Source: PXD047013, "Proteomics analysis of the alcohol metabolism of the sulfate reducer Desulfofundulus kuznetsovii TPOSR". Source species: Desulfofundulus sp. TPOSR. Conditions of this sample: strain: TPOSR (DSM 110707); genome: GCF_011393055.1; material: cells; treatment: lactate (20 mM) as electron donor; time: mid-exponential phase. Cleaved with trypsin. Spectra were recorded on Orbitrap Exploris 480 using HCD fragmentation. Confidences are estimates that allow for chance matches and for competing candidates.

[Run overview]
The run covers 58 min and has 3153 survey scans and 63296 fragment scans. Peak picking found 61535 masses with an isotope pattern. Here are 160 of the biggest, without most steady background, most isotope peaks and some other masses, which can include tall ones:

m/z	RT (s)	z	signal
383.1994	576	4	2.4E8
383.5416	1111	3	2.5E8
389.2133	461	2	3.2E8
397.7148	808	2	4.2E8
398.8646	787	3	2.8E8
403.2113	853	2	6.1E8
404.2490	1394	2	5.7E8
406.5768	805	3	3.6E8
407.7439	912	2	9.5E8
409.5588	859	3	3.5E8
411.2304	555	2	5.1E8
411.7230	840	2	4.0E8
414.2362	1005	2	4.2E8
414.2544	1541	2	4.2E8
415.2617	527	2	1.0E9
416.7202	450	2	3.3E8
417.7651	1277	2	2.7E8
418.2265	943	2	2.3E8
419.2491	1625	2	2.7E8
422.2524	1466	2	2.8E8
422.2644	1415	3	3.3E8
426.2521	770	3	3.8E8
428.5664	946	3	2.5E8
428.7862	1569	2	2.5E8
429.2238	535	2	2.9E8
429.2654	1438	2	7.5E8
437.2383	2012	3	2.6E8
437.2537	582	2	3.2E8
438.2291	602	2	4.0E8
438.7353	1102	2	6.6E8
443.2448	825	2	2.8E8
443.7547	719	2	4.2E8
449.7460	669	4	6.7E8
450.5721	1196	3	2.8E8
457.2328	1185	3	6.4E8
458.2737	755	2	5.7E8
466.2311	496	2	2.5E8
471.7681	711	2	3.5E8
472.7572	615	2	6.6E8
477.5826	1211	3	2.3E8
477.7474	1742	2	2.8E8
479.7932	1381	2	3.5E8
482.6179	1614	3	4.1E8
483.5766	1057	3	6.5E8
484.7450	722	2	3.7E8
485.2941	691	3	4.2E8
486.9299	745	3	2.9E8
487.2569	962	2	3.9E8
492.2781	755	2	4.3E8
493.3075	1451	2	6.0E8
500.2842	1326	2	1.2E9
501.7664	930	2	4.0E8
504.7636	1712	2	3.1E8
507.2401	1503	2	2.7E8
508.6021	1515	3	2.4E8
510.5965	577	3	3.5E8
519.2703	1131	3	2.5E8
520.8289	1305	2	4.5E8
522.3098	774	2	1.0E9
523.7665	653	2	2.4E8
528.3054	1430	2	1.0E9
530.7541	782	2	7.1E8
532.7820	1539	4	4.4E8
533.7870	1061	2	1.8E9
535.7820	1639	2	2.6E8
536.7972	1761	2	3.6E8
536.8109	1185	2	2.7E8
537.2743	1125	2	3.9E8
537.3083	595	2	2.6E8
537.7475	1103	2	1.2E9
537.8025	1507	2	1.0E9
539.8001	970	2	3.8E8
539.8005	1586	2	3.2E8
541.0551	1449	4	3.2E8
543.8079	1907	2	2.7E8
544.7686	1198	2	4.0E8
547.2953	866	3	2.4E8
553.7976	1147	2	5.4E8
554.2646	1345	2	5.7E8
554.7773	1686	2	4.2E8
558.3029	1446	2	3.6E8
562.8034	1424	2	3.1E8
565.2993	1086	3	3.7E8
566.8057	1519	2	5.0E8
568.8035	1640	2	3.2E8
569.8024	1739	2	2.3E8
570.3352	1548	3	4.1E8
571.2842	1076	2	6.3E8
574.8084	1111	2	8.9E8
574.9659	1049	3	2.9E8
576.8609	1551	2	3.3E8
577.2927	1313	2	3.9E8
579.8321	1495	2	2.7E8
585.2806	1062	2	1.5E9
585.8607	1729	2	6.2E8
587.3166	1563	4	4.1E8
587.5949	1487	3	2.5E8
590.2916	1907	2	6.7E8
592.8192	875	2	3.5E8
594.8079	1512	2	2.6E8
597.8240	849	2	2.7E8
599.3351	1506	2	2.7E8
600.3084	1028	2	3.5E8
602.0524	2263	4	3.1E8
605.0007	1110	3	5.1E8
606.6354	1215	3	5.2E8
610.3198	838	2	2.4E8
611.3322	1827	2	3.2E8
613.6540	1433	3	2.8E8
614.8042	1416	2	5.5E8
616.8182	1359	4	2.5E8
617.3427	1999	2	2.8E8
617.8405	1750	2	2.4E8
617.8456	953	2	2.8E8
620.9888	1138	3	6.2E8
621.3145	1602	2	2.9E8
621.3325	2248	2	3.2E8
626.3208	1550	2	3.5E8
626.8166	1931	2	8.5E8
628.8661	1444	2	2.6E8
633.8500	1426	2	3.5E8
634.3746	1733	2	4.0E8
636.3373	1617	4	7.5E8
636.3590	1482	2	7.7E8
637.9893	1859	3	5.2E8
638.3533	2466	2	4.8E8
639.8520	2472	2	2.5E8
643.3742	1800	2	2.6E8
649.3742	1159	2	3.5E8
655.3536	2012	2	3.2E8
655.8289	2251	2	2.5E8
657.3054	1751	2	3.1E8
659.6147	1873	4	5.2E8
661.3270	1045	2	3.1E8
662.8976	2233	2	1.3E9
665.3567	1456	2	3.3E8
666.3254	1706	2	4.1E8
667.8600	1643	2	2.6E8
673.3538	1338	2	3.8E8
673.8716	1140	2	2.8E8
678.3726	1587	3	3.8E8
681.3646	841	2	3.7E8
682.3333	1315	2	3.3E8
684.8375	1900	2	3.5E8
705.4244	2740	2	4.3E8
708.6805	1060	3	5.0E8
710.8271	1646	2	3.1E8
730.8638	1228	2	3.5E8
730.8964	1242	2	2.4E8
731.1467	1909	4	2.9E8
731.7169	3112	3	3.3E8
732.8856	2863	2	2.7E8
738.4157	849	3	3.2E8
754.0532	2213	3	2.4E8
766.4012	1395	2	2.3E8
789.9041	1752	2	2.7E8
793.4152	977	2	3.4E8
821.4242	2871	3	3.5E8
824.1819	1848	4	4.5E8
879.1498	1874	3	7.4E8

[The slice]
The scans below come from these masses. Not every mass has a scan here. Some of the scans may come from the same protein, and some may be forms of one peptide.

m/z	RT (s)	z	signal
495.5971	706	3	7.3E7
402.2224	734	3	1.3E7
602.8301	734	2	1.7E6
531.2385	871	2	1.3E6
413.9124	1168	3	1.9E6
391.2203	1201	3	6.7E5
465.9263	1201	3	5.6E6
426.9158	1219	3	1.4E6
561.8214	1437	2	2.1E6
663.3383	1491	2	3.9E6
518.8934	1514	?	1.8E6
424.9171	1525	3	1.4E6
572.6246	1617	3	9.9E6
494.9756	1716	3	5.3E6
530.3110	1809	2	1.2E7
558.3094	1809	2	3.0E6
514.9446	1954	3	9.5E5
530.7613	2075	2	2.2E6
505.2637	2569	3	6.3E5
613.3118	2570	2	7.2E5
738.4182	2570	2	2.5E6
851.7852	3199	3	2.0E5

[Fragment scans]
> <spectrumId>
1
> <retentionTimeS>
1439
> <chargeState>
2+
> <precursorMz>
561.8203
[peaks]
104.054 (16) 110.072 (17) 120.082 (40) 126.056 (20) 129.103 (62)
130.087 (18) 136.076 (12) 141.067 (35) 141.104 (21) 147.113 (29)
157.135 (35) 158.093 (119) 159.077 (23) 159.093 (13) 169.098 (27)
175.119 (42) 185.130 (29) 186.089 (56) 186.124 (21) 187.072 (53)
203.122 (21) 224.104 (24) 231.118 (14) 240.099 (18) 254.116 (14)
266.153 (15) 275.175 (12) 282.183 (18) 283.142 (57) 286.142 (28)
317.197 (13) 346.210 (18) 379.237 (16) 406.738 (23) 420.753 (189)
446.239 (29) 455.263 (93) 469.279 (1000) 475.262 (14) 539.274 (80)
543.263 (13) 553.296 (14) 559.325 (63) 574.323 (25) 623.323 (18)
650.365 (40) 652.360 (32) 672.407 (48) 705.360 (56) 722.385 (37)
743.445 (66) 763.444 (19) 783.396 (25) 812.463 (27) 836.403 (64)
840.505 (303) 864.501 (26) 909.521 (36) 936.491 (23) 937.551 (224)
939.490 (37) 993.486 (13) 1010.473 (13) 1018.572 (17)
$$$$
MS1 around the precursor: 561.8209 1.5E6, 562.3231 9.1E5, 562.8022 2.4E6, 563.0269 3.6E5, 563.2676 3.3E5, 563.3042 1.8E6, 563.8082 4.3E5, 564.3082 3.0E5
Peaks accounted for: 175.119 (y1+ +R) | 317.197 (y3+ +AA) | 446.239 (y4+ +E) | 559.325 (y5+ +L) | 672.407 (y6+ +L) | 743.445 (y7+ +A) | 840.505 (y8+ +P) | 420.753 (y8++) | 937.551 (y9+ +P) | 469.279 (y9++) | 186.089 (b2+ +NA) | 283.142 (b3+ +P) | 158.093 (a2+) | 141.104 (int. AP-CO) | 157.135 (int. AL-CO) | 169.098 (int. AP) | 185.130 (int. AL) | 266.153 (int. APP) | 282.183 (int. PAL) | 379.237 (int. PPAL)
Interpretation: NAPPALLEAAR
How sure: 99%
From: Pimeloyl-ACP methyl ester carboxylesterase (SAMN02745219_00895, A0A1M6DFB6, Desulfofundulus thermosubterraneus)
Probable co-eluting peptide: DAVMMVEAGAK [z=2] - 147.113 (y1+) | 187.072 (b2+) | 275.175 (y3+) | 286.142 (b3+) | 346.210 (y4+) | 574.323 (y6+) | 705.360 (y7+) | 836.403 (y8+)

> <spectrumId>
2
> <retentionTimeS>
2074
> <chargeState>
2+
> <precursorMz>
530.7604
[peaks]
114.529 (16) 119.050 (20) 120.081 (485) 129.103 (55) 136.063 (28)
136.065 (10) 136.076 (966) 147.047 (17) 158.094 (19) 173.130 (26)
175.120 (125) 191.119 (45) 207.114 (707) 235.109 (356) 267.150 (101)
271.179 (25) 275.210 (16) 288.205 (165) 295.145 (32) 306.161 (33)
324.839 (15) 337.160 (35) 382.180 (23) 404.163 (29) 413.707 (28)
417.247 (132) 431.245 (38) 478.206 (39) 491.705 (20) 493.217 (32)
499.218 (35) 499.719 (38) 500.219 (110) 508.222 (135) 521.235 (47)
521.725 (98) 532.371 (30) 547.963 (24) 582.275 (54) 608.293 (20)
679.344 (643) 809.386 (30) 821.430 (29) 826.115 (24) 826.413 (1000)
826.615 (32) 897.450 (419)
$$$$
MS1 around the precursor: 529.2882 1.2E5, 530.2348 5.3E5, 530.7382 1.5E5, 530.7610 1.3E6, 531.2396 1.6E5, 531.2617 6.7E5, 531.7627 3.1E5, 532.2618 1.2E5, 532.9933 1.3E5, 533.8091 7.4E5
Peaks accounted for: 175.120 (y1+ +R) | 288.205 (y2+ +I) | 417.247 (y3+ +E) | 679.344 (y5+ +FD) | 826.413 (y6+ +F) | 413.707 (y6++) | 897.450 (y7+ +A) | 235.109 (b2+ +YA) | 382.180 (b3+ +F) | 158.094 (y1-NH3+) | 271.179 (y2-NH3+) | 809.386 (y6-NH3+) | 207.114 (a2+) | 267.150 (int. FF-CO) | 295.145 (int. FF) | 120.081 (F immonium) | 136.076 (Y immonium)
Interpretation: YAFFDEIR
How sure: 99%
From: Stage 0 sporulation protein A homolog (GFC01_04285, A0A6N7INH1, Desulfofundulus thermobenzoicus)

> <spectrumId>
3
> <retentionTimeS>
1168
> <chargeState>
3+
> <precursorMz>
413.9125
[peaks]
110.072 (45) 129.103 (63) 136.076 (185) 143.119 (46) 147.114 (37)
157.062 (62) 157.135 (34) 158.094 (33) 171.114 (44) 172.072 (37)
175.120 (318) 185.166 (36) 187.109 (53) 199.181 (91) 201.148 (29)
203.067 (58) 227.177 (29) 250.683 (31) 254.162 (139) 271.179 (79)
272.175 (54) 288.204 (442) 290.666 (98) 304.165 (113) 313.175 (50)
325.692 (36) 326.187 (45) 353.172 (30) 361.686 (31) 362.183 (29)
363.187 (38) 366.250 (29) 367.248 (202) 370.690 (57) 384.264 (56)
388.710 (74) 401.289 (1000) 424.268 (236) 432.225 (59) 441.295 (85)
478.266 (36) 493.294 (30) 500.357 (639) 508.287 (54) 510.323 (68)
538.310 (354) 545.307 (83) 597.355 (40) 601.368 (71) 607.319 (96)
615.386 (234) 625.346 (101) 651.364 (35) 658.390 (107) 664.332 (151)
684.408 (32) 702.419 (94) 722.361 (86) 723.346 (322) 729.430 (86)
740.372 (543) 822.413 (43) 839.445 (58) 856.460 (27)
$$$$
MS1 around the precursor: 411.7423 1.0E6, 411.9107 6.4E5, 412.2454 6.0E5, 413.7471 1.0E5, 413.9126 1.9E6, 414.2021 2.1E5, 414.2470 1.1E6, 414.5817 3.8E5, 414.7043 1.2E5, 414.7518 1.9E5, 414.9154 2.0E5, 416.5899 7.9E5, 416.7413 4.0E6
Peaks accounted for: 175.120 (y1+ +R) | 288.204 (y2+ +L) | 401.289 (y3+ +L) | 201.148 (y3++) | 500.357 (y4+ +V) | 250.683 (y4++) | 615.386 (y5+ +D) | 702.419 (y6+ +S) | 254.162 (b2+ +RP) | 367.248 (b3+ +L) | 424.268 (b4+ +G) | 538.310 (b5+ +N) | 625.346 (b6+ +S) | 313.175 (b6++) | 740.372 (b7+ +D) | 370.690 (b7++) | 839.445 (b8+ +V) | 158.094 (y1-NH3+) | 271.179 (y2-NH3+) | 384.264 (y3-NH3+) | 684.408 (y6-H2O+) | 856.460 (y8-NH3+) | 722.361 (b7-H2O+) | 723.346 (b7-NH3+) | 361.686 (b7-H2O++) | 822.413 (b8-NH3+) | 143.119 (int. LG-CO) | 171.114 (int. LG) | 172.072 (int. GN) | 199.181 (int. LL-CO) | 203.067 (int. SD) | 227.177 (int. LL)
Interpretation: RPLGNSDVLLR
How sure: 75%

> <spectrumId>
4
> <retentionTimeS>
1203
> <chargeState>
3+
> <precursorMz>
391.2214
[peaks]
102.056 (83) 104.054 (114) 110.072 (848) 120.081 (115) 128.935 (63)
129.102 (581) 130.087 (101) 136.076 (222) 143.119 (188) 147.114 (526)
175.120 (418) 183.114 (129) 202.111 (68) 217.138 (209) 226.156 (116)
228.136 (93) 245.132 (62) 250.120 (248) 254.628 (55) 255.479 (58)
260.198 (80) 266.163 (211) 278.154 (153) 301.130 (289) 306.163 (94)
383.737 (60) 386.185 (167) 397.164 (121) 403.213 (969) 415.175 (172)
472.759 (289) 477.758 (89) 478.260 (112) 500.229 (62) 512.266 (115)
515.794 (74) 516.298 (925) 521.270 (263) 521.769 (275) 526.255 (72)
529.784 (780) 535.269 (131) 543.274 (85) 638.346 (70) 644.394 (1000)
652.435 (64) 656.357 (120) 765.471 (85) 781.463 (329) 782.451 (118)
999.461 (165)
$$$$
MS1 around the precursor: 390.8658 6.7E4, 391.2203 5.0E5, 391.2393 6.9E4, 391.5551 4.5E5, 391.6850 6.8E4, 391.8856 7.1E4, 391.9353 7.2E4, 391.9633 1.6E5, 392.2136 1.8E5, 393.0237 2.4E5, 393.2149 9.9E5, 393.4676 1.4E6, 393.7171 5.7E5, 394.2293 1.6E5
Peaks accounted for: 175.120 (y1+ +R) | 306.163 (y2+ +M) | 403.213 (y3+ +P) | 202.111 (y3++) | 516.298 (y4+ +L) | 644.394 (y5+ +K) | 781.463 (y6+ +H) | 472.759 (y7++ +Y) | 529.784 (y8++ +N) | 228.136 (b2+ +IN) | 656.357 (b5+ +YHK) | 386.185 (y3-NH3+) | 521.270 (y8-NH3++) | 638.346 (b5-H2O+) | 266.163 (int. HK) | 301.130 (int. YH) | 415.175 (int. NYH) | 543.274 (int. NYHK) | 104.054 (M immonium) | 110.072 (H immonium) | 136.076 (Y immonium) | 521.769 (y8-NH3++ M+1)
Interpretation: INYHKLPMR
How sure: 99%
From: Fe-S oxidoreductase (SAMN02745219_00785, A0A1M6CWW4, Desulfofundulus thermosubterraneus)

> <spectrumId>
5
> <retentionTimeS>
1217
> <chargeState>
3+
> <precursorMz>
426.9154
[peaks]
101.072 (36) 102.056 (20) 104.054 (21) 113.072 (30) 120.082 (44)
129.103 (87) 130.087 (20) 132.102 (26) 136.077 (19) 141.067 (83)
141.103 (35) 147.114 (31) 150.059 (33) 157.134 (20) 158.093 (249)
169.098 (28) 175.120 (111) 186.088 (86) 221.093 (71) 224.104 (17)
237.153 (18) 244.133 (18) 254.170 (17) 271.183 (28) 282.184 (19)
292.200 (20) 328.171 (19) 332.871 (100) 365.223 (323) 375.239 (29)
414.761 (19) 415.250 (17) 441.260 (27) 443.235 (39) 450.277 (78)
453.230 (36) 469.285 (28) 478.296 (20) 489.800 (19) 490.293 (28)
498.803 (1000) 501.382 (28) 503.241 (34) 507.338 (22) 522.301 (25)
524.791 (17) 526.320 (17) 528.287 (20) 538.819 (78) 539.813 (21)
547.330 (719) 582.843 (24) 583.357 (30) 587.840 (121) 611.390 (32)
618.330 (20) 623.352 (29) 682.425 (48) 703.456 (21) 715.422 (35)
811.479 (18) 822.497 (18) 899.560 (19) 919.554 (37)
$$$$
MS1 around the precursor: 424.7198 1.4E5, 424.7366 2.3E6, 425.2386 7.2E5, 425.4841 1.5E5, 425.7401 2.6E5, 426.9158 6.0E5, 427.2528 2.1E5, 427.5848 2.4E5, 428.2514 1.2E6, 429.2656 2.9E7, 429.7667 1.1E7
Against scan 1, this peptide measures about 156.10 Da heavier. Recurring here: scan 1's b2+ and y1+. Moved by the same mass, divided by the ion's charge: that scan's y5+ to 715.422 (y6+ here), y8++ to 498.803 (y9++ here), y9++ to 547.330 (y10++ here).
Peaks accounted for: 175.120 (y1+ +R) | 237.153 (y4++ +AAR) | 715.422 (y6+ +LE) | 414.761 (y7++ +L) | 450.277 (y8++ +A) | 498.803 (y9++ +P) | 332.871 (y9+++) | 547.330 (y10++ +P) | 365.223 (y10+++) | 582.843 (y11++ +A) | 186.088 (b2+ +NA) | 811.479 (y7-NH3+) | 489.800 (y9-H2O++) | 490.293 (y9-NH3++) | 538.819 (y10-NH3++) | 158.093 (a2+) | 141.103 (int. AP-CO) | 169.098 (int. AP) | 282.184 (int. PAL) | 102.056 (E immonium)
Interpretation: NAPPALLEAARR
How sure: 99%
From: Pimeloyl-ACP methyl ester carboxylesterase (SAMN02745219_00895, A0A1M6DFB6, Desulfofundulus thermosubterraneus)

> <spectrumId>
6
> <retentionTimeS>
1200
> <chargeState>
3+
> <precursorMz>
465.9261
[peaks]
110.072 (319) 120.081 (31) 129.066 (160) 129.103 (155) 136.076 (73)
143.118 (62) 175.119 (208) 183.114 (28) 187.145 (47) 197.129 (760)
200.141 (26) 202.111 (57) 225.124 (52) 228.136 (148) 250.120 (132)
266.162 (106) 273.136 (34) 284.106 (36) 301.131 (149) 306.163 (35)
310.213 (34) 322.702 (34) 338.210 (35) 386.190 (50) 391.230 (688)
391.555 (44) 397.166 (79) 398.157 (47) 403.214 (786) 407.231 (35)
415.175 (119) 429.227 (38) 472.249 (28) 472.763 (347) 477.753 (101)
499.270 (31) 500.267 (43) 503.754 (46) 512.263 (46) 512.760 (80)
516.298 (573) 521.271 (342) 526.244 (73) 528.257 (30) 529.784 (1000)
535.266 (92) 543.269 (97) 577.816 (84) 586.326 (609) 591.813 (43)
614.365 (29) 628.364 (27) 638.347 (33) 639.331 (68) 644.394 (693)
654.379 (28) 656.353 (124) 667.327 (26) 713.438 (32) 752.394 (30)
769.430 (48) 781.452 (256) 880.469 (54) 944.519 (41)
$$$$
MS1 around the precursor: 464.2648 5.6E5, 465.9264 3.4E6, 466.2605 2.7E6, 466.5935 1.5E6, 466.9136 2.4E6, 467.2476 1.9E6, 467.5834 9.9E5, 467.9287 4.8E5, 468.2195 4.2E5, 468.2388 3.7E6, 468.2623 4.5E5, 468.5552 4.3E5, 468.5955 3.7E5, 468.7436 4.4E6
Compared with scan 4, this peptide measures about 224.11 Da heavier. The two peak together, so the shorter may have broken off the longer in the ion source. The peaks in common include scan 4's y2+, y3+, y3++, y4+, y5+, y6+, y7++ and y8++. Moved by the same mass: that scan's b5+ to 880.469 (b7+ here).
Peaks accounted for: 175.119 (y1+ +R) | 306.163 (y2+ +M) | 403.214 (y3+ +P) | 202.111 (y3++) | 516.298 (y4+ +L) | 644.394 (y5+ +K) | 322.702 (y5++) | 781.452 (y6+ +H) | 391.230 (y6++) | 944.519 (y7+ +Y) | 472.763 (y7++) | 529.784 (y8++ +N) | 586.326 (y9++ +I) | 225.124 (b2+ +(pyro)-EI) | 338.210 (b3+ +I) | 880.469 (b7+) | 386.190 (y3-NH3+) | 499.270 (y4-NH3+) | 521.271 (y8-NH3++) | 577.816 (y9-NH3++) | 197.129 (a2+) | 310.213 (a3+) | 200.141 (int. IN-CO) | 228.136 (int. IN) | 266.162 (int. HK) | 273.136 (int. YH-CO) | 301.131 (int. YH) | 415.175 (int. NYH) | 429.227 (int. YHK) | 528.257 (int. INYH) | 543.269 (int. NYHK) | 110.072 (H immonium) | 136.076 (Y immonium)
Interpretation: (pyro)-EIINYHKLPMR
How sure: 75%
From: Fe-S oxidoreductase (SAMN02745219_00785, A0A1M6CWW4, Desulfofundulus thermosubterraneus), if the peptide is right

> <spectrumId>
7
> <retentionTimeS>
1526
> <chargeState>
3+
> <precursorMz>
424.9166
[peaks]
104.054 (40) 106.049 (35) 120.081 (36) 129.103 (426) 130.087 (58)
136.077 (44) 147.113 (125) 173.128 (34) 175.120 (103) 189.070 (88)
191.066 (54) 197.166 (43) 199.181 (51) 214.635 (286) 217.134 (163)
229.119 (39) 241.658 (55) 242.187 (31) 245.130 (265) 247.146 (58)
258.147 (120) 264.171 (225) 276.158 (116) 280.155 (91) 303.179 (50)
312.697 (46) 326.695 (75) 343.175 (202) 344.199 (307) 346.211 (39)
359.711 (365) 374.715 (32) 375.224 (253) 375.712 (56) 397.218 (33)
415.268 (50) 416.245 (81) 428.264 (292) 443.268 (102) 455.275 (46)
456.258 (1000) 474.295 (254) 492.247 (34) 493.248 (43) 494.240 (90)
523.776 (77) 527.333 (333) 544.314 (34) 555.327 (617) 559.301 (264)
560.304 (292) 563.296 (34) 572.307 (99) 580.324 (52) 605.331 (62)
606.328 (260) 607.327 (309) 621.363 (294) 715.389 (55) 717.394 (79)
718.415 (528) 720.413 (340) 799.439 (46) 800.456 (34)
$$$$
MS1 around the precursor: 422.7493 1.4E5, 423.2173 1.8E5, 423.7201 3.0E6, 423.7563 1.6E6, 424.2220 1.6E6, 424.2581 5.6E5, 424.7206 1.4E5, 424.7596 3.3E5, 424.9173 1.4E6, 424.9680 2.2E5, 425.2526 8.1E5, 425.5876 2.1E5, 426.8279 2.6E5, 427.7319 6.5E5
Peaks accounted for: 147.113 (y1+ +K) | 276.158 (y2+ +E) | 375.224 (y3+ +V) | 474.295 (y4+ +V) | 621.363 (y5+ +F) | 718.415 (y6+ +P) | 359.711 (y6++) | 343.175 (b3+ +GRE) | 456.258 (b4+ +I) | 555.327 (b5+ +V) | 326.695 (b6++ +P) | 799.439 (b7+ +F) | 129.103 (y1-H2O+) | 130.087 (y1-NH3+) | 258.147 (y2-H2O+) | 800.456 (y7-NH3+) | 428.264 (a4+) | 527.333 (a5+) | 217.134 (int. PF-CO) | 229.119 (int. VE) | 245.130 (int. PF) | 247.146 (int. FV) | 344.199 (int. VPF) | 346.211 (int. FVV) | 443.268 (int. VPFV) | 572.307 (int. PFVVE) | 120.081 (F immonium)
Interpretation: GREIVPFVVEK
How sure: 99%
From: Nicotinamidase/pyrazinamidase (SAMN02745219_00961, A0A1M6DL03, Desulfofundulus thermosubterraneus)

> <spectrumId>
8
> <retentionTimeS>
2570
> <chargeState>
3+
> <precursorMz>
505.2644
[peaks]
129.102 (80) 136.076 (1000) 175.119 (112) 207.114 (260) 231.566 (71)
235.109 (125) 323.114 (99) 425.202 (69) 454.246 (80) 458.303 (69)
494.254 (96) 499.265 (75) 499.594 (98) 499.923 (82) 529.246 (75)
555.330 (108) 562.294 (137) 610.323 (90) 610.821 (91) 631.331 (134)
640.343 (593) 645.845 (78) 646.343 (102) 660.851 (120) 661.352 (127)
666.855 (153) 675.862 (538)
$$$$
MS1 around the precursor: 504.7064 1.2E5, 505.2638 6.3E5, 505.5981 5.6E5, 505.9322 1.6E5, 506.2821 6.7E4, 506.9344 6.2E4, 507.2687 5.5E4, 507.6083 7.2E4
Peaks accounted for: 175.119 (y1+ +R) | 458.303 (y4+ +ALV) | 562.294 (y10++) | 640.343 (y12++ +GV) | 675.862 (y13++ +A) | 235.109 (b2+ +YA) | 555.330 (y5-NH3+) | 631.331 (y12-H2O++) | 666.855 (y13-H2O++) | 207.114 (a2+) | 499.265 (precursor-H2O+++) | 499.594 (precursor-NH3+++) | 136.076 (Y immonium)
Interpretation: YAGVSELLANALVR plus a calcium ion in place of two protons (+37.947 Da), site not determined
How sure: 30%
From: Fe-S oxidoreductase (SAMN02745219_00785, A0A1M6CWW4, Desulfofundulus thermosubterraneus), if the peptide is right

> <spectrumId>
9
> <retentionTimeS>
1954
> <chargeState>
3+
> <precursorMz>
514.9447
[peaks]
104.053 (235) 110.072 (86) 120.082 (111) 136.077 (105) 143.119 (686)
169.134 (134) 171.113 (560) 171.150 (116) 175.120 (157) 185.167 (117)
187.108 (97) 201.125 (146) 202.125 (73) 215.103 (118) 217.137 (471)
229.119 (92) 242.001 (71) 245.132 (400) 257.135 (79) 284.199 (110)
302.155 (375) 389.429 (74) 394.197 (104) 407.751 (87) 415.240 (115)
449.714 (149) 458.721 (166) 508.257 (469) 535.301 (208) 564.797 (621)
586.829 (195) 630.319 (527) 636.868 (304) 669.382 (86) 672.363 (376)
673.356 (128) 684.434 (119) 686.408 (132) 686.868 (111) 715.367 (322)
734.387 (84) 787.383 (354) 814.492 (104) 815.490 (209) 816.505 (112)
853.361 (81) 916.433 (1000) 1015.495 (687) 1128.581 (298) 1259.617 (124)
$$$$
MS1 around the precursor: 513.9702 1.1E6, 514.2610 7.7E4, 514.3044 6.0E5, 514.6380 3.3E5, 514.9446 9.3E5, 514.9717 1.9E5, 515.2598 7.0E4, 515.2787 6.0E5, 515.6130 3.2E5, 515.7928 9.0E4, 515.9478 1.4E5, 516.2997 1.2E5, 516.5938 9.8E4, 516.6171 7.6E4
Peaks accounted for: 175.120 (y1+ +R) | 535.301 (y4+ +NVF) | 672.363 (y5+ +H) | 787.383 (y6+ +D) | 394.197 (y6++) | 916.433 (y7+ +E) | 458.721 (y7++) | 1015.495 (y8+ +V) | 508.257 (y8++) | 1128.581 (y9+ +L) | 564.797 (y9++) | 1259.617 (y10+ +M) | 630.319 (y10++) | 686.868 (y11++ +I) | 715.367 (y12++ +G) | 171.113 (b2+ +IG) | 284.199 (b3+ +I) | 415.240 (b4+ +M) | 449.714 (y7-H2O++) | 143.119 (a2+) | 201.125 (int. VE-CO) | 217.137 (int. IM-CO) | 229.119 (int. VE) | 245.132 (int. IM) | 302.155 (int. GIM) | 104.053 (M immonium) | 110.072 (H immonium) | 120.082 (F immonium)
Interpretation: IGIMLVEDHNVFR
How sure: 99%
From: Stage 0 sporulation protein A homolog (GFC01_04285, A0A6N7INH1, Desulfofundulus thermobenzoicus)

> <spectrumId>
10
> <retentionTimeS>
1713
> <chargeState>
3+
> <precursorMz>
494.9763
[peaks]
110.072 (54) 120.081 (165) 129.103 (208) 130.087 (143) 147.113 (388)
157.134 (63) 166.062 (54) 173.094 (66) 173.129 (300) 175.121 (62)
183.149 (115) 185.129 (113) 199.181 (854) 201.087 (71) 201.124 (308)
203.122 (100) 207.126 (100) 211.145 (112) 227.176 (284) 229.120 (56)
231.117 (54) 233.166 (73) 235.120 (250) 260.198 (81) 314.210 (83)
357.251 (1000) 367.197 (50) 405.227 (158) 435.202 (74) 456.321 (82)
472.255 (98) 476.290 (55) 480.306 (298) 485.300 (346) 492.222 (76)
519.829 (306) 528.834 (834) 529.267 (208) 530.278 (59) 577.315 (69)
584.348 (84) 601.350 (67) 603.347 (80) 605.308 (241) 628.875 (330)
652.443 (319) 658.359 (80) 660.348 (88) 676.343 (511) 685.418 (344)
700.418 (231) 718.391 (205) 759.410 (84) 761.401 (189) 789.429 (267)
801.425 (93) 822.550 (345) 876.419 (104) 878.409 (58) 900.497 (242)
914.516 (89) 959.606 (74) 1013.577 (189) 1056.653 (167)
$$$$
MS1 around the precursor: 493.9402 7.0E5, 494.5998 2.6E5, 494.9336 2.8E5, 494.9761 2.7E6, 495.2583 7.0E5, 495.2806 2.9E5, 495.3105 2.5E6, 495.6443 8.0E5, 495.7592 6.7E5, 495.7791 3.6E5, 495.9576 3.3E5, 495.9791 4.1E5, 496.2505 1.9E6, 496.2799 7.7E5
Peaks accounted for: 147.113 (y1+ +K) | 260.198 (y2+ +L) | 357.251 (y3+ +P) | 456.321 (y4+ +V) | 652.443 (y6+ +PV) | 822.550 (y8+ +GL) | 959.606 (y9+ +H) | 480.306 (y9++) | 1056.653 (y10+ +P) | 528.834 (y10++) | 628.875 (y12++ +AE) | 685.418 (y13++ +L) | 227.176 (b2+ +IL) | 718.391 (b7+) | 129.103 (y1-H2O+) | 130.087 (y1-NH3+) | 584.348 (y11-H2O++) | 199.181 (a2+) | 157.134 (int. LA-CO) | 173.094 (int. AE-CO) | 183.149 (int. LP-CO) | 185.129 (int. LA) | 201.087 (int. AE) | 207.126 (int. PH-CO) | 211.145 (int. LP) | 235.120 (int. PH) | 405.227 (int. PHGL) | 435.202 (int. AEPH) | 601.350 (int. PHGLPV) | 110.072 (H immonium)
Interpretation: ILAEPHGLPVVPLK
How sure: 99%
From: Histidine phosphatase superfamily (Branch 1) (SAMN02745219_00365, A0A1M6BA89, Desulfofundulus thermosubterraneus)

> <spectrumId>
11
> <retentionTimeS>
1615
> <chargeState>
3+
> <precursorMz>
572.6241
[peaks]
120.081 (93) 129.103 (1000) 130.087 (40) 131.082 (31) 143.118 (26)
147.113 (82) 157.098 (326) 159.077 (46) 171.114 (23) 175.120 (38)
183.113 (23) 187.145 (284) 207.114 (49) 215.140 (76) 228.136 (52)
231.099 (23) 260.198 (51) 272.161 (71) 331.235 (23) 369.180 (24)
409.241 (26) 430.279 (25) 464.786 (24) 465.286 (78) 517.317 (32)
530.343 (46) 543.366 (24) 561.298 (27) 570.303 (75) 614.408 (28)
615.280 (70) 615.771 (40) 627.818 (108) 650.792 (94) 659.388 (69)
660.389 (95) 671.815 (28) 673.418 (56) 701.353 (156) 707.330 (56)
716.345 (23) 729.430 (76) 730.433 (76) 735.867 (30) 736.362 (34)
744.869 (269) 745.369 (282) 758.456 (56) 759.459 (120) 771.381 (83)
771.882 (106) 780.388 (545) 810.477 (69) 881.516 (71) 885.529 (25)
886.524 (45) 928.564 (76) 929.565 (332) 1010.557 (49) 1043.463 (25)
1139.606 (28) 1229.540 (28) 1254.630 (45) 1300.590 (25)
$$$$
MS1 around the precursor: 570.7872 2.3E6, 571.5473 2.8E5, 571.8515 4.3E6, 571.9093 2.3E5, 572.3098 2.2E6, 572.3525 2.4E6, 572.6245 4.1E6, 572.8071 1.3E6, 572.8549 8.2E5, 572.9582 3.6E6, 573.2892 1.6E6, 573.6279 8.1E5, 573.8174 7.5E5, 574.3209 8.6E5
Peaks accounted for: 147.113 (y1+ +K) | 260.198 (y2+ +L) | 331.235 (y3+ +A) | 517.317 (y4+ +W) | 673.418 (y5+ +R) | 810.477 (y6+ +H) | 881.516 (y7+ +A) | 1010.557 (y8+ +E) | 1139.606 (y9+ +E) | 570.303 (y9++) | 1254.630 (y10+ +D) | 627.818 (y10++) | 701.353 (y11++ +F) | 744.869 (y12++ +S) | 780.388 (y13++ +A) | 157.098 (b2+ +GV) | 228.136 (b3+ +A) | 130.087 (y1-NH3+) | 561.298 (y9-H2O++) | 735.867 (y12-H2O++) | 736.362 (y12-NH3++) | 771.381 (y13-H2O++) | 129.103 (a2+) | 131.082 (int. AS-CO) | 143.118 (int. VA-CO) | 159.077 (int. AS) | 171.114 (int. VA) | 120.081 (F immonium) | 745.369 (y12++ M+1) | 771.882 (y13-H2O++ M+1)
Interpretation: GVASFDEEAHRWALK
How sure: 99%
From: Nicotinamidase/pyrazinamidase (SAMN02745219_00961, A0A1M6DL03, Desulfofundulus thermosubterraneus)

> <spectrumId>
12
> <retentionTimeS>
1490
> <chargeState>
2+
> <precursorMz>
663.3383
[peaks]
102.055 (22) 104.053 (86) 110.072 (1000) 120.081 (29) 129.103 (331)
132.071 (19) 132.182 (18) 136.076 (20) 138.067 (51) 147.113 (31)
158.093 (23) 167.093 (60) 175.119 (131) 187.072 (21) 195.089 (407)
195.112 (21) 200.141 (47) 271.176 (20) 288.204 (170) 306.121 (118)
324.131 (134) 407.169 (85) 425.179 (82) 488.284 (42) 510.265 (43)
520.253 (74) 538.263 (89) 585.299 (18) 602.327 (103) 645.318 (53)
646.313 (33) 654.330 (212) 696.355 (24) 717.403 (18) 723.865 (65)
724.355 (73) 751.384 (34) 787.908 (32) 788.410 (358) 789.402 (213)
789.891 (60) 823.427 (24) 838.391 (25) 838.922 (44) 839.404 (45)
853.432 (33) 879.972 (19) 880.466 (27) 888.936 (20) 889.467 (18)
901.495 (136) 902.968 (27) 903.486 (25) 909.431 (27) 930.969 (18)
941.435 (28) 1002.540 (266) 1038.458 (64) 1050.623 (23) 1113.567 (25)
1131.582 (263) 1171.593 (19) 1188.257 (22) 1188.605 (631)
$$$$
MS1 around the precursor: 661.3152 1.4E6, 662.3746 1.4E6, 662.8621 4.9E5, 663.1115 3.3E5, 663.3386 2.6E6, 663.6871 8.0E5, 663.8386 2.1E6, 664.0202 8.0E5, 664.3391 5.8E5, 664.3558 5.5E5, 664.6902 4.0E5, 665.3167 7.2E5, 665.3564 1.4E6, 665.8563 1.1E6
Peaks accounted for: 175.119 (y1+ +R) | 288.204 (y2+ +L) | 488.284 (y4+ +AE) | 602.327 (y5+ +N) | 788.410 (y6+ +W) | 901.495 (y7+ +I) | 1002.540 (y8+ +T) | 1131.582 (y9+ +E) | 1188.605 (y10+ +G) | 195.089 (b2+ +HG) | 324.131 (b3+ +E) | 425.179 (b4+ +T) | 538.263 (b5+ +I) | 838.391 (b7+ +WN) | 909.431 (b8+ +A) | 1038.458 (b9+ +E) | 158.093 (y1-NH3+) | 271.176 (y2-NH3+) | 585.299 (y5-NH3+) | 1113.567 (y9-H2O+) | 306.121 (b3-H2O+) | 407.169 (b4-H2O+) | 520.253 (b5-H2O+) | 167.093 (a2+) | 510.265 (a5+) | 654.330 (precursor-H2O++) | 187.072 (int. GE) | 102.055 (E immonium) | 110.072 (H immonium)
Interpretation: HGETIWNAELR
How sure: 99%
From: Histidine phosphatase superfamily (Branch 1) (SAMN02745219_00365, A0A1M6BA89, Desulfofundulus thermosubterraneus)

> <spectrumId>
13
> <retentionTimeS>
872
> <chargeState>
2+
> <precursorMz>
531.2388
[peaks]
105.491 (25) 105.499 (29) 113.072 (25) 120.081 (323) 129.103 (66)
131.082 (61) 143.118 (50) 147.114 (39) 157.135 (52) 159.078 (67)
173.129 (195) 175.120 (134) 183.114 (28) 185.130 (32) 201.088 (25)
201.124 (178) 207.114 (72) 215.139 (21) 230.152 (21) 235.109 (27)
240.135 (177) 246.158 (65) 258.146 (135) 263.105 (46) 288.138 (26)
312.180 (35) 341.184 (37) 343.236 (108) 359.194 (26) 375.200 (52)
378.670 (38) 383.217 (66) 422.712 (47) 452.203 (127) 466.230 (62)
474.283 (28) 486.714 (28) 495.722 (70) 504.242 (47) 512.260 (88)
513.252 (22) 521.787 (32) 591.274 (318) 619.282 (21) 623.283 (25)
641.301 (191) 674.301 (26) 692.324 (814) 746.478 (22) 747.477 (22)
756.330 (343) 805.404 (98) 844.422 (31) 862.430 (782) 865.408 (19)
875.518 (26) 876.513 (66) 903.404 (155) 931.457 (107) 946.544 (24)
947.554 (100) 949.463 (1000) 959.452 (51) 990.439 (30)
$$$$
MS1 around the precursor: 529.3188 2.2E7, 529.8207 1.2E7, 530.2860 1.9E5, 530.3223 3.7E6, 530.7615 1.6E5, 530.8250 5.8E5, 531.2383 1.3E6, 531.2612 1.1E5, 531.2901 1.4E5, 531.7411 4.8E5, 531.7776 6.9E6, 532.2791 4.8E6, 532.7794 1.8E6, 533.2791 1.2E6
Peaks accounted for: 175.120 (y1+ +R) | 312.180 (y2+ +H) | 383.217 (y3+ +A) | 512.260 (y4+ +E) | 641.301 (y5+ +E) | 756.330 (y6+ +D) | 378.670 (y6++) | 903.404 (y7+ +F) | 452.203 (y7++) | 990.439 (y8+ +S) | 495.722 (y8++) | 159.078 (b2+ +AS) | 486.714 (y8-H2O++) | 288.138 (b3-H2O+) | 131.082 (a2+) | 120.081 (F immonium)
Interpretation: ASFDEEAHR
How sure: 99%
From: Nicotinamidase/pyrazinamidase (SAMN02745219_00961, A0A1M6DL03, Desulfofundulus thermosubterraneus)

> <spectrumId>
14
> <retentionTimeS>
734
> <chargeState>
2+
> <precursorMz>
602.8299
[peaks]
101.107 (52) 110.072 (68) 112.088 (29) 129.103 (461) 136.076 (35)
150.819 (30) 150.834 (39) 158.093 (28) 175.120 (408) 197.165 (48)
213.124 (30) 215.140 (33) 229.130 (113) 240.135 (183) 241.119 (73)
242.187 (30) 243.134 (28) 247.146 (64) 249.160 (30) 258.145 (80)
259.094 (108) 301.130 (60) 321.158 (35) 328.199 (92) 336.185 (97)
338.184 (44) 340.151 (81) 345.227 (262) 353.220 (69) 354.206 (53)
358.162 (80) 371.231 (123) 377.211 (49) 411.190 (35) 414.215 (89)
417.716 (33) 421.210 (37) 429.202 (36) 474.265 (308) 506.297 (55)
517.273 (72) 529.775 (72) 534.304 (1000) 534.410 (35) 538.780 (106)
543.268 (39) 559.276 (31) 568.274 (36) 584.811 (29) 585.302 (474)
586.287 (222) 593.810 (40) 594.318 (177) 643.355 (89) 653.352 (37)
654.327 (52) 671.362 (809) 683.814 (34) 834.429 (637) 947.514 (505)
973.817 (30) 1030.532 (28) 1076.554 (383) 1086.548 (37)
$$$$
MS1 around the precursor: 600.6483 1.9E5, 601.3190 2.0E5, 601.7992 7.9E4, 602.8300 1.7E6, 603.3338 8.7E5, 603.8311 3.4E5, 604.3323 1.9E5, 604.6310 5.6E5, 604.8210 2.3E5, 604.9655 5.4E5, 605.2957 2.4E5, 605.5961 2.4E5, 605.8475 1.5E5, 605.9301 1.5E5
Peaks accounted for: 175.120 (y1+ +R) | 338.184 (y2+ +Y) | 534.304 (y4+ +PV) | 834.429 (y6+ +YH) | 417.716 (y6++) | 947.514 (y7+ +I) | 474.265 (y7++) | 1076.554 (y8+ +E) | 538.780 (y8++) | 258.145 (b2+ +KE) | 371.231 (b3+ +I) | 671.362 (b5+ +YH) | 336.185 (b5++) | 1030.532 (b8+ +PVY) | 158.093 (y1-NH3+) | 321.158 (y2-NH3+) | 529.775 (y8-H2O++) | 240.135 (b2-H2O+) | 241.119 (b2-NH3+) | 353.220 (b3-H2O+) | 354.206 (b3-NH3+) | 517.273 (b4-NH3+) | 653.352 (b5-H2O+) | 654.327 (b5-NH3+) | 101.107 (a1+) | 643.355 (a5+) | 594.318 (precursor-NH3++) | 215.140 (int. EI-CO) | 243.134 (int. EI) | 301.130 (int. YH) | 414.215 (int. IYH) | 110.072 (H immonium) | 112.088 (R-NH3 immonium) | 136.076 (Y immonium)
Interpretation: KEIYHPVYR
How sure: 99%
From: Fe-S oxidoreductase (SAMN02745219_00785, A0A1M6CWW4, Desulfofundulus thermosubterraneus)

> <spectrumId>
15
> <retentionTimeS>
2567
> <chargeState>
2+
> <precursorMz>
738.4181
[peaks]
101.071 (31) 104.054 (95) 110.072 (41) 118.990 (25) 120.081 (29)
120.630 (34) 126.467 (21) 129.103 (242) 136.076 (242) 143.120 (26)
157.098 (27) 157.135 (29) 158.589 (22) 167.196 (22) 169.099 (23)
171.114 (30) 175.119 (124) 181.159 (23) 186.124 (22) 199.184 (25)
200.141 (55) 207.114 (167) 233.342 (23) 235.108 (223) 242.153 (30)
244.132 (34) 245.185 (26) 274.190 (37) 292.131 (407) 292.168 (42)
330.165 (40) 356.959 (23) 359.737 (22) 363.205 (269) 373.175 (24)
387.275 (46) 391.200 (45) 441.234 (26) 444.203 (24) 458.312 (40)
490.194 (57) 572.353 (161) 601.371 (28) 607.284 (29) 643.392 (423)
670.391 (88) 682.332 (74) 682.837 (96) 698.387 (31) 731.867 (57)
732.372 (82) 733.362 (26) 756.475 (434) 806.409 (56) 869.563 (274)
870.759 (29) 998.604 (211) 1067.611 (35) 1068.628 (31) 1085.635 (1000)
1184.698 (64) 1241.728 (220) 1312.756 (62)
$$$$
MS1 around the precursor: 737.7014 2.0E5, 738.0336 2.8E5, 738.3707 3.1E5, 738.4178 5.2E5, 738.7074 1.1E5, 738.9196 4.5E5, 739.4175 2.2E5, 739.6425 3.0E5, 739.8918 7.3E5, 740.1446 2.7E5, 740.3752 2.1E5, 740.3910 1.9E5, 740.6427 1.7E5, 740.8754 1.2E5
Peaks accounted for: 175.119 (y1+ +R) | 274.190 (y2+ +V) | 387.275 (y3+ +L) | 458.312 (y4+ +A) | 572.353 (y5+ +N) | 643.392 (y6+ +A) | 756.475 (y7+ +L) | 869.563 (y8+ +L) | 998.604 (y9+ +E) | 1085.635 (y10+ +S) | 1184.698 (y11+ +V) | 1241.728 (y12+ +G) | 1312.756 (y13+ +A) | 235.108 (b2+ +YA) | 292.131 (b3+ +G) | 391.200 (b4+ +V) | 607.284 (b6+ +SE) | 1067.611 (y10-H2O+) | 207.114 (a2+) | 363.205 (a4+) | 129.103 (int. GV-CO) | 157.098 (int. GV) | 244.132 (int. GVS) | 330.165 (int. SEL) | 373.175 (int. GVSE) | 136.076 (Y immonium)
Interpretation: YAGVSELLANALVR
How sure: 99%
From: Fe-S oxidoreductase (SAMN02745219_00785, A0A1M6CWW4, Desulfofundulus thermosubterraneus)

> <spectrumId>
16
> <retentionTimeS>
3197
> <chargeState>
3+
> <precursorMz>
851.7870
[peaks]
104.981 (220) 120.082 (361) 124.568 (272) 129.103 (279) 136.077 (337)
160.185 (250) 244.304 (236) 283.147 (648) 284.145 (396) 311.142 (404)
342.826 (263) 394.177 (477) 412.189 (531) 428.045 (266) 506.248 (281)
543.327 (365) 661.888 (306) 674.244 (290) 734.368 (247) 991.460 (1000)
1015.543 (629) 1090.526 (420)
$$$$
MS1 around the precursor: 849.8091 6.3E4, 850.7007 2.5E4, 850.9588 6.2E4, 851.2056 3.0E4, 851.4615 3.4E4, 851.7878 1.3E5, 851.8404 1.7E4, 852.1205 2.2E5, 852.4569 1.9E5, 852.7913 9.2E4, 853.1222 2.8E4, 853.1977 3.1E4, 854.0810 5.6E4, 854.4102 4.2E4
Peaks accounted for: 506.248 (y4+) | 734.368 (y6+ +DL) | 991.460 (y9+ +GAE) | 1090.526 (y10+ +V) | 311.142 (b2+ +YF) | 412.189 (b3+ +T) | 129.103 (y1-H2O+) | 394.177 (b3-H2O+) | 1015.543 (b18-H2O++) | 283.147 (a2+) | 120.082 (F immonium) | 136.077 (Y immonium)
Interpretation: YFTLPGKLFPWLVGAEDLTEEK
How sure: 90%
From: Fe-S oxidoreductase (SAMN02745219_00785, A0A1M6CWW4, Desulfofundulus thermosubterraneus)

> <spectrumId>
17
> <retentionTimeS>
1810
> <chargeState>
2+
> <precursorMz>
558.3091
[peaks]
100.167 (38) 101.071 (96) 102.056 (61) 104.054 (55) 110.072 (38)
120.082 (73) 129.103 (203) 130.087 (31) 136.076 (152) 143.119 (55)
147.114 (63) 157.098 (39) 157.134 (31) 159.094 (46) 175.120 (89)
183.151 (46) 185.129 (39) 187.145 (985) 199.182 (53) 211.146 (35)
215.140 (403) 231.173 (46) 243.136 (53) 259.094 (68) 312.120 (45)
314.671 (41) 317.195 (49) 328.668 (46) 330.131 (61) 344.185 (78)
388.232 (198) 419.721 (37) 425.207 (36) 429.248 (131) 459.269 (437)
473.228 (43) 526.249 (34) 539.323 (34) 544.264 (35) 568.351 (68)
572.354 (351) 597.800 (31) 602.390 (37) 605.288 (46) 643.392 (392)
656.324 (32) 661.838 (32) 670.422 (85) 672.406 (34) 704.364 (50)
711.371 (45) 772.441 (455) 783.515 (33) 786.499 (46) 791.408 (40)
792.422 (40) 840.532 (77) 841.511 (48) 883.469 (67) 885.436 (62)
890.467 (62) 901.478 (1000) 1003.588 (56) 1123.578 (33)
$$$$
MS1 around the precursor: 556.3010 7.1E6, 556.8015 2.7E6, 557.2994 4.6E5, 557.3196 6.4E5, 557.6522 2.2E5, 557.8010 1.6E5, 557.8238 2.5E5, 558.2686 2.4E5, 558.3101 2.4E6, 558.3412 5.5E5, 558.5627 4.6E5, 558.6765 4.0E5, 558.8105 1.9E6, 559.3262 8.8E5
Peaks accounted for: 175.120 (y1+ +R) | 317.195 (y3+ +AA) | 388.232 (y4+ +A) | 459.269 (y5+ +A) | 572.354 (y6+ +L) | 643.392 (y7+ +A) | 772.441 (y8+ +E) | 901.478 (y9+ +E) | 215.140 (b2+ +TL) | 344.185 (b3+ +E) | 473.228 (b4+ +E) | 544.264 (b5+ +A) | 883.469 (y9-H2O+) | 526.249 (b5-H2O+) | 187.145 (a2+) | 157.134 (int. AL-CO) | 185.129 (int. AL) | 243.136 (int. LE) | 259.094 (int. EE) | 312.120 (int. EEA-H2O) | 330.131 (int. EEA) | 102.056 (E immonium)
Interpretation: TLEEALAAAAR
How sure: 99%
From: Stage 0 sporulation protein A homolog (GFC01_04285, A0A6N7INH1, Desulfofundulus thermobenzoicus)

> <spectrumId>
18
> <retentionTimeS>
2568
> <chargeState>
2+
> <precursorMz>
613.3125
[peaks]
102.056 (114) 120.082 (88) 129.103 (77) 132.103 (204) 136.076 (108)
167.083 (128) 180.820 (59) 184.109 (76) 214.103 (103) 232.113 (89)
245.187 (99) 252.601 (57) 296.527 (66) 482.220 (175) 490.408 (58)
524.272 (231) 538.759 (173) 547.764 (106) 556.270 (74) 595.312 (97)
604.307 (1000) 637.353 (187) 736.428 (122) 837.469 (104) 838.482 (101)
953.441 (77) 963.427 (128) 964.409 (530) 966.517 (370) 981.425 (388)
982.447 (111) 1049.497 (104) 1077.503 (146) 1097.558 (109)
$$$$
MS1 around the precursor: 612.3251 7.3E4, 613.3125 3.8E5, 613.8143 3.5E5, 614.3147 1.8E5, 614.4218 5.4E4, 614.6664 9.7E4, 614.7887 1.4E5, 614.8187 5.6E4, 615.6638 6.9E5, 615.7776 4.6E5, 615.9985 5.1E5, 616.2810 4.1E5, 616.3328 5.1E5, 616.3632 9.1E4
Peaks accounted for: 132.103 (y1+ +I) | 245.187 (y2+ +I) | 524.272 (y5+ +GAE(na)) | 637.353 (y6+ +L) | 736.428 (y7+ +V) | 837.469 (y8+ +T) | 966.517 (y9+ +E) | 1097.558 (y10+ +M) | 981.425 (b9+) | 963.427 (b9-H2O+) | 964.409 (b9-NH3+) | 1077.503 (b10-NH3+) | 232.113 (a2+) | 953.441 (a9+) | 604.307 (precursor-H2O++) | 102.056 (E immonium)
Interpretation: QMETVLGAEII, carrying a sodium ion in place of a proton (+21.982 Da) at an undetermined site
How sure: 90%
From: Nicotinamidase/pyrazinamidase (SAMN02745219_00961, A0A1M6DL03, Desulfofundulus thermosubterraneus)

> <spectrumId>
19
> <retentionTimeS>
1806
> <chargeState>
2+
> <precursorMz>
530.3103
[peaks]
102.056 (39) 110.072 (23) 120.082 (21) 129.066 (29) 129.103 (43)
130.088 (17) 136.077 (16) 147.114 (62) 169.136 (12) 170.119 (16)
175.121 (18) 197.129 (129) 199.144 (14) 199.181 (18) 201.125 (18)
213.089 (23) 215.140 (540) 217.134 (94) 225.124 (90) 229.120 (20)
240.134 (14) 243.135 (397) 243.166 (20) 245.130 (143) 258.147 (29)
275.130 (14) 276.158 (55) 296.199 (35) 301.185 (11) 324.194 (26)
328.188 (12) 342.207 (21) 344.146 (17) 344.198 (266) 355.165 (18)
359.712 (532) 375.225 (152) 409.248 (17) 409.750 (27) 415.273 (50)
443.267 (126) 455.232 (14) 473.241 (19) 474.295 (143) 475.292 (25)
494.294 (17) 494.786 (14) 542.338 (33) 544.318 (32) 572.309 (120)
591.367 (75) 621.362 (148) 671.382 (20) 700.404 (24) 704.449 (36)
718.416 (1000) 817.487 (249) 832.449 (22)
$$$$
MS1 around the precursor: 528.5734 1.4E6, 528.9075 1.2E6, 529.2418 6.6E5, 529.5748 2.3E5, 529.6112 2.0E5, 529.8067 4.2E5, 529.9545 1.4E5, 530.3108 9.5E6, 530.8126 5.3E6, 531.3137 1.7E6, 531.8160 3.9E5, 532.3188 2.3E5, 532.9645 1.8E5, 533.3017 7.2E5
Relative to scan 7, the neutral mass is about 213.12 Da lighter. Recurring here: that scan's y1+, y2+, y3+, y4+, y5+, y6+ and y6++. Shifted by that mass: that scan's b4+ to 243.135 (b2+ here), b5+ to 342.207 (b3+ here).
Peaks accounted for: 147.114 (y1+ +K) | 276.158 (y2+ +E) | 375.225 (y3+ +V) | 474.295 (y4+ +V) | 621.362 (y5+ +F) | 718.416 (y6+ +P) | 359.712 (y6++) | 817.487 (y7+ +V) | 409.248 (y7++) | 243.135 (b2+ +EI) | 342.207 (b3+ +V) | 129.103 (y1-H2O+) | 130.088 (y1-NH3+) | 258.147 (y2-H2O+) | 700.404 (y6-H2O+) | 225.124 (b2-H2O+) | 324.194 (b3-H2O+) | 102.056 (a1+) | 215.140 (a2+) | 169.136 (int. VP-CO) | 197.129 (int. VP) | 199.144 (int. VV) | 201.125 (int. VE-CO) | 217.134 (int. PF-CO) | 229.120 (int. VE) | 245.130 (int. PF) | 328.188 (int. VVE) | 344.198 (int. VPF) | 443.267 (int. VPFV) | 572.309 (int. PFVVE) | 120.082 (F immonium)
Interpretation: EIVPFVVEK
How sure: 99%
From: Nicotinamidase/pyrazinamidase (SAMN02745219_00961, A0A1M6DL03, Desulfofundulus thermosubterraneus)

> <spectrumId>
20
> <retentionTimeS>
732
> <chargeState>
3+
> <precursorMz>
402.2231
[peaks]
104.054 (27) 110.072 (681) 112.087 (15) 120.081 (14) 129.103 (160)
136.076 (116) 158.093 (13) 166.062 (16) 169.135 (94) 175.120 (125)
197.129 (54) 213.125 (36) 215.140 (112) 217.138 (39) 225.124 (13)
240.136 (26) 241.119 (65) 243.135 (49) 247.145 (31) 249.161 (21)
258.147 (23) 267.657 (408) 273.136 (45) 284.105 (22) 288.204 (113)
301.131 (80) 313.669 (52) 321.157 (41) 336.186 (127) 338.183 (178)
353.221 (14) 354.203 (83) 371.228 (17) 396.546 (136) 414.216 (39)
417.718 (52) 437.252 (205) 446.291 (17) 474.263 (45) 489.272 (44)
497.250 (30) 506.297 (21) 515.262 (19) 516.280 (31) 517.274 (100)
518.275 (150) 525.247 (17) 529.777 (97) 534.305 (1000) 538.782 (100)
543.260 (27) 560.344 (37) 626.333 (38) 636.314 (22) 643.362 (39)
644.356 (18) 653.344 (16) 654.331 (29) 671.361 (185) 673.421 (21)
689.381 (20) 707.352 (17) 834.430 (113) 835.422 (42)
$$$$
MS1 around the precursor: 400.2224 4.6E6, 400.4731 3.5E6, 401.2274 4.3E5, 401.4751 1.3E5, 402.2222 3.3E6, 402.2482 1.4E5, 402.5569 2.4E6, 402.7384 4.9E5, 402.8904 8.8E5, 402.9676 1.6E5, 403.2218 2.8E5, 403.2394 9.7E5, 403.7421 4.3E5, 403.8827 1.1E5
The same neutral mass as scan 14, at another charge and at about the same time. Shared peaks include that scan's b3+, y1+, y2+, y4+, y6+, y6++, y7++ and y8++.
Peaks accounted for: 175.120 (y1+ +R) | 338.183 (y2+ +Y) | 437.252 (y3+ +V) | 534.305 (y4+ +P) | 267.657 (y4++) | 834.430 (y6+ +YH) | 417.718 (y6++) | 474.263 (y7++ +I) | 538.782 (y8++ +E) | 258.147 (b2+ +KE) | 371.228 (b3+ +I) | 158.093 (y1-NH3+) | 321.157 (y2-NH3+) | 529.777 (y8-H2O++) | 240.136 (b2-H2O+) | 241.119 (b2-NH3+) | 353.221 (b3-H2O+) | 354.203 (b3-NH3+) | 516.280 (b4-H2O+) | 653.344 (b5-H2O+) | 654.331 (b5-NH3+) | 396.546 (precursor-NH3+++) | 169.135 (int. PV-CO) | 197.129 (int. PV) | 215.140 (int. EI-CO) | 225.124 (int. EI-H2O) | 243.135 (int. EI) | 273.136 (int. YH-CO) | 301.131 (int. YH) | 414.216 (int. IYH) | 497.250 (int. YHPV) | 543.260 (int. EIYH) | 110.072 (H immonium) | 112.087 (R-NH3 immonium) | 136.076 (Y immonium)
Interpretation: KEIYHPVYR
How sure: 99%
From: Fe-S oxidoreductase (SAMN02745219_00785, A0A1M6CWW4, Desulfofundulus thermosubterraneus)

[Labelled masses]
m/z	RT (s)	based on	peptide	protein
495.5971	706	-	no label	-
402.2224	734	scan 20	KEIYHPVYR	Fe-S oxidoreductase (A0A1M6CWW4)
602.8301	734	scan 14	KEIYHPVYR	Fe-S oxidoreductase (A0A1M6CWW4)
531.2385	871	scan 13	ASFDEEAHR	Nicotinamidase/pyrazinamidase (A0A1M6DL03)
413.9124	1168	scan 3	RPLGNSDVLLR (uncertain)	-
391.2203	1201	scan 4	INYHKLPMR	Fe-S oxidoreductase (A0A1M6CWW4)
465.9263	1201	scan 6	(pyro)-EIINYHKLPMR (uncertain)	Fe-S oxidoreductase (A0A1M6CWW4), if the peptide is right
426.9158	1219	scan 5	NAPPALLEAARR	Pimeloyl-ACP methyl ester carboxylesterase (A0A1M6DFB6)
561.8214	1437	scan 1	NAPPALLEAAR	Pimeloyl-ACP methyl ester carboxylesterase (A0A1M6DFB6)
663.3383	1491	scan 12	HGETIWNAELR	Histidine phosphatase superfamily (Branch 1) (A0A1M6BA89)
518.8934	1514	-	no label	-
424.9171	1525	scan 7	GREIVPFVVEK	Nicotinamidase/pyrazinamidase (A0A1M6DL03)
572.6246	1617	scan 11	GVASFDEEAHRWALK	Nicotinamidase/pyrazinamidase (A0A1M6DL03)
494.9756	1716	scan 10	ILAEPHGLPVVPLK	Histidine phosphatase superfamily (Branch 1) (A0A1M6BA89)
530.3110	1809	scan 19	EIVPFVVEK	Nicotinamidase/pyrazinamidase (A0A1M6DL03)
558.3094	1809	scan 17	TLEEALAAAAR	Stage 0 sporulation protein A homolog (A0A6N7INH1)
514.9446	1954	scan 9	IGIMLVEDHNVFR	Stage 0 sporulation protein A homolog (A0A6N7INH1)
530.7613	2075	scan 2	YAFFDEIR	Stage 0 sporulation protein A homolog (A0A6N7INH1)
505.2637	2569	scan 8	YAGVSELLANALVR with a calcium ion in place of two protons (+37.947 Da); the site is not settled (only a guess)	Fe-S oxidoreductase (A0A1M6CWW4), if the peptide is right
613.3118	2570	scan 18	QMETVLGAEII, carrying a sodium ion in place of a proton (+21.982 Da) at an undetermined site	Nicotinamidase/pyrazinamidase (A0A1M6DL03)
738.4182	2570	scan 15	YAGVSELLANALVR	Fe-S oxidoreductase (A0A1M6CWW4)
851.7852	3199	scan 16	YFTLPGKLFPWLVGAEDLTEEK	Fe-S oxidoreductase (A0A1M6CWW4)

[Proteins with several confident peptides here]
- Scans 1 and 5: 2 peptides of Pimeloyl-ACP methyl ester carboxylesterase (SAMN02745219_00895, A0A1M6DFB6, Desulfofundulus thermosubterraneus). These scans cover residues 153-164 of its 267 residues.
- Scans 2, 9 and 17: 3 peptides of Stage 0 sporulation protein A homolog (GFC01_04285, A0A6N7INH1, Desulfofundulus thermobenzoicus). These scans cover residues 4-16, 106-113 and 189-199 of its 204 residues.
- Scans 4, 14, 15, 16 and 20: 4 peptides of Fe-S oxidoreductase (SAMN02745219_00785, A0A1M6CWW4, Desulfofundulus thermosubterraneus). These scans cover residues 77-85, 96-117 and 441-463 of its 463 residues. Scans 6 and 8 may belong here too.
- Scans 7, 11, 13, 18 and 19: 5 peptides of Nicotinamidase/pyrazinamidase (SAMN02745219_00961, A0A1M6DL03, Desulfofundulus thermosubterraneus). These scans cover residues 28-38 and 152-177 of its 177 residues.
- Scans 10 and 12: 2 peptides of Histidine phosphatase superfamily (Branch 1) (SAMN02745219_00365, A0A1M6BA89, Desulfofundulus thermosubterraneus). These scans cover residues 10-20 and 66-79 of its 126 residues.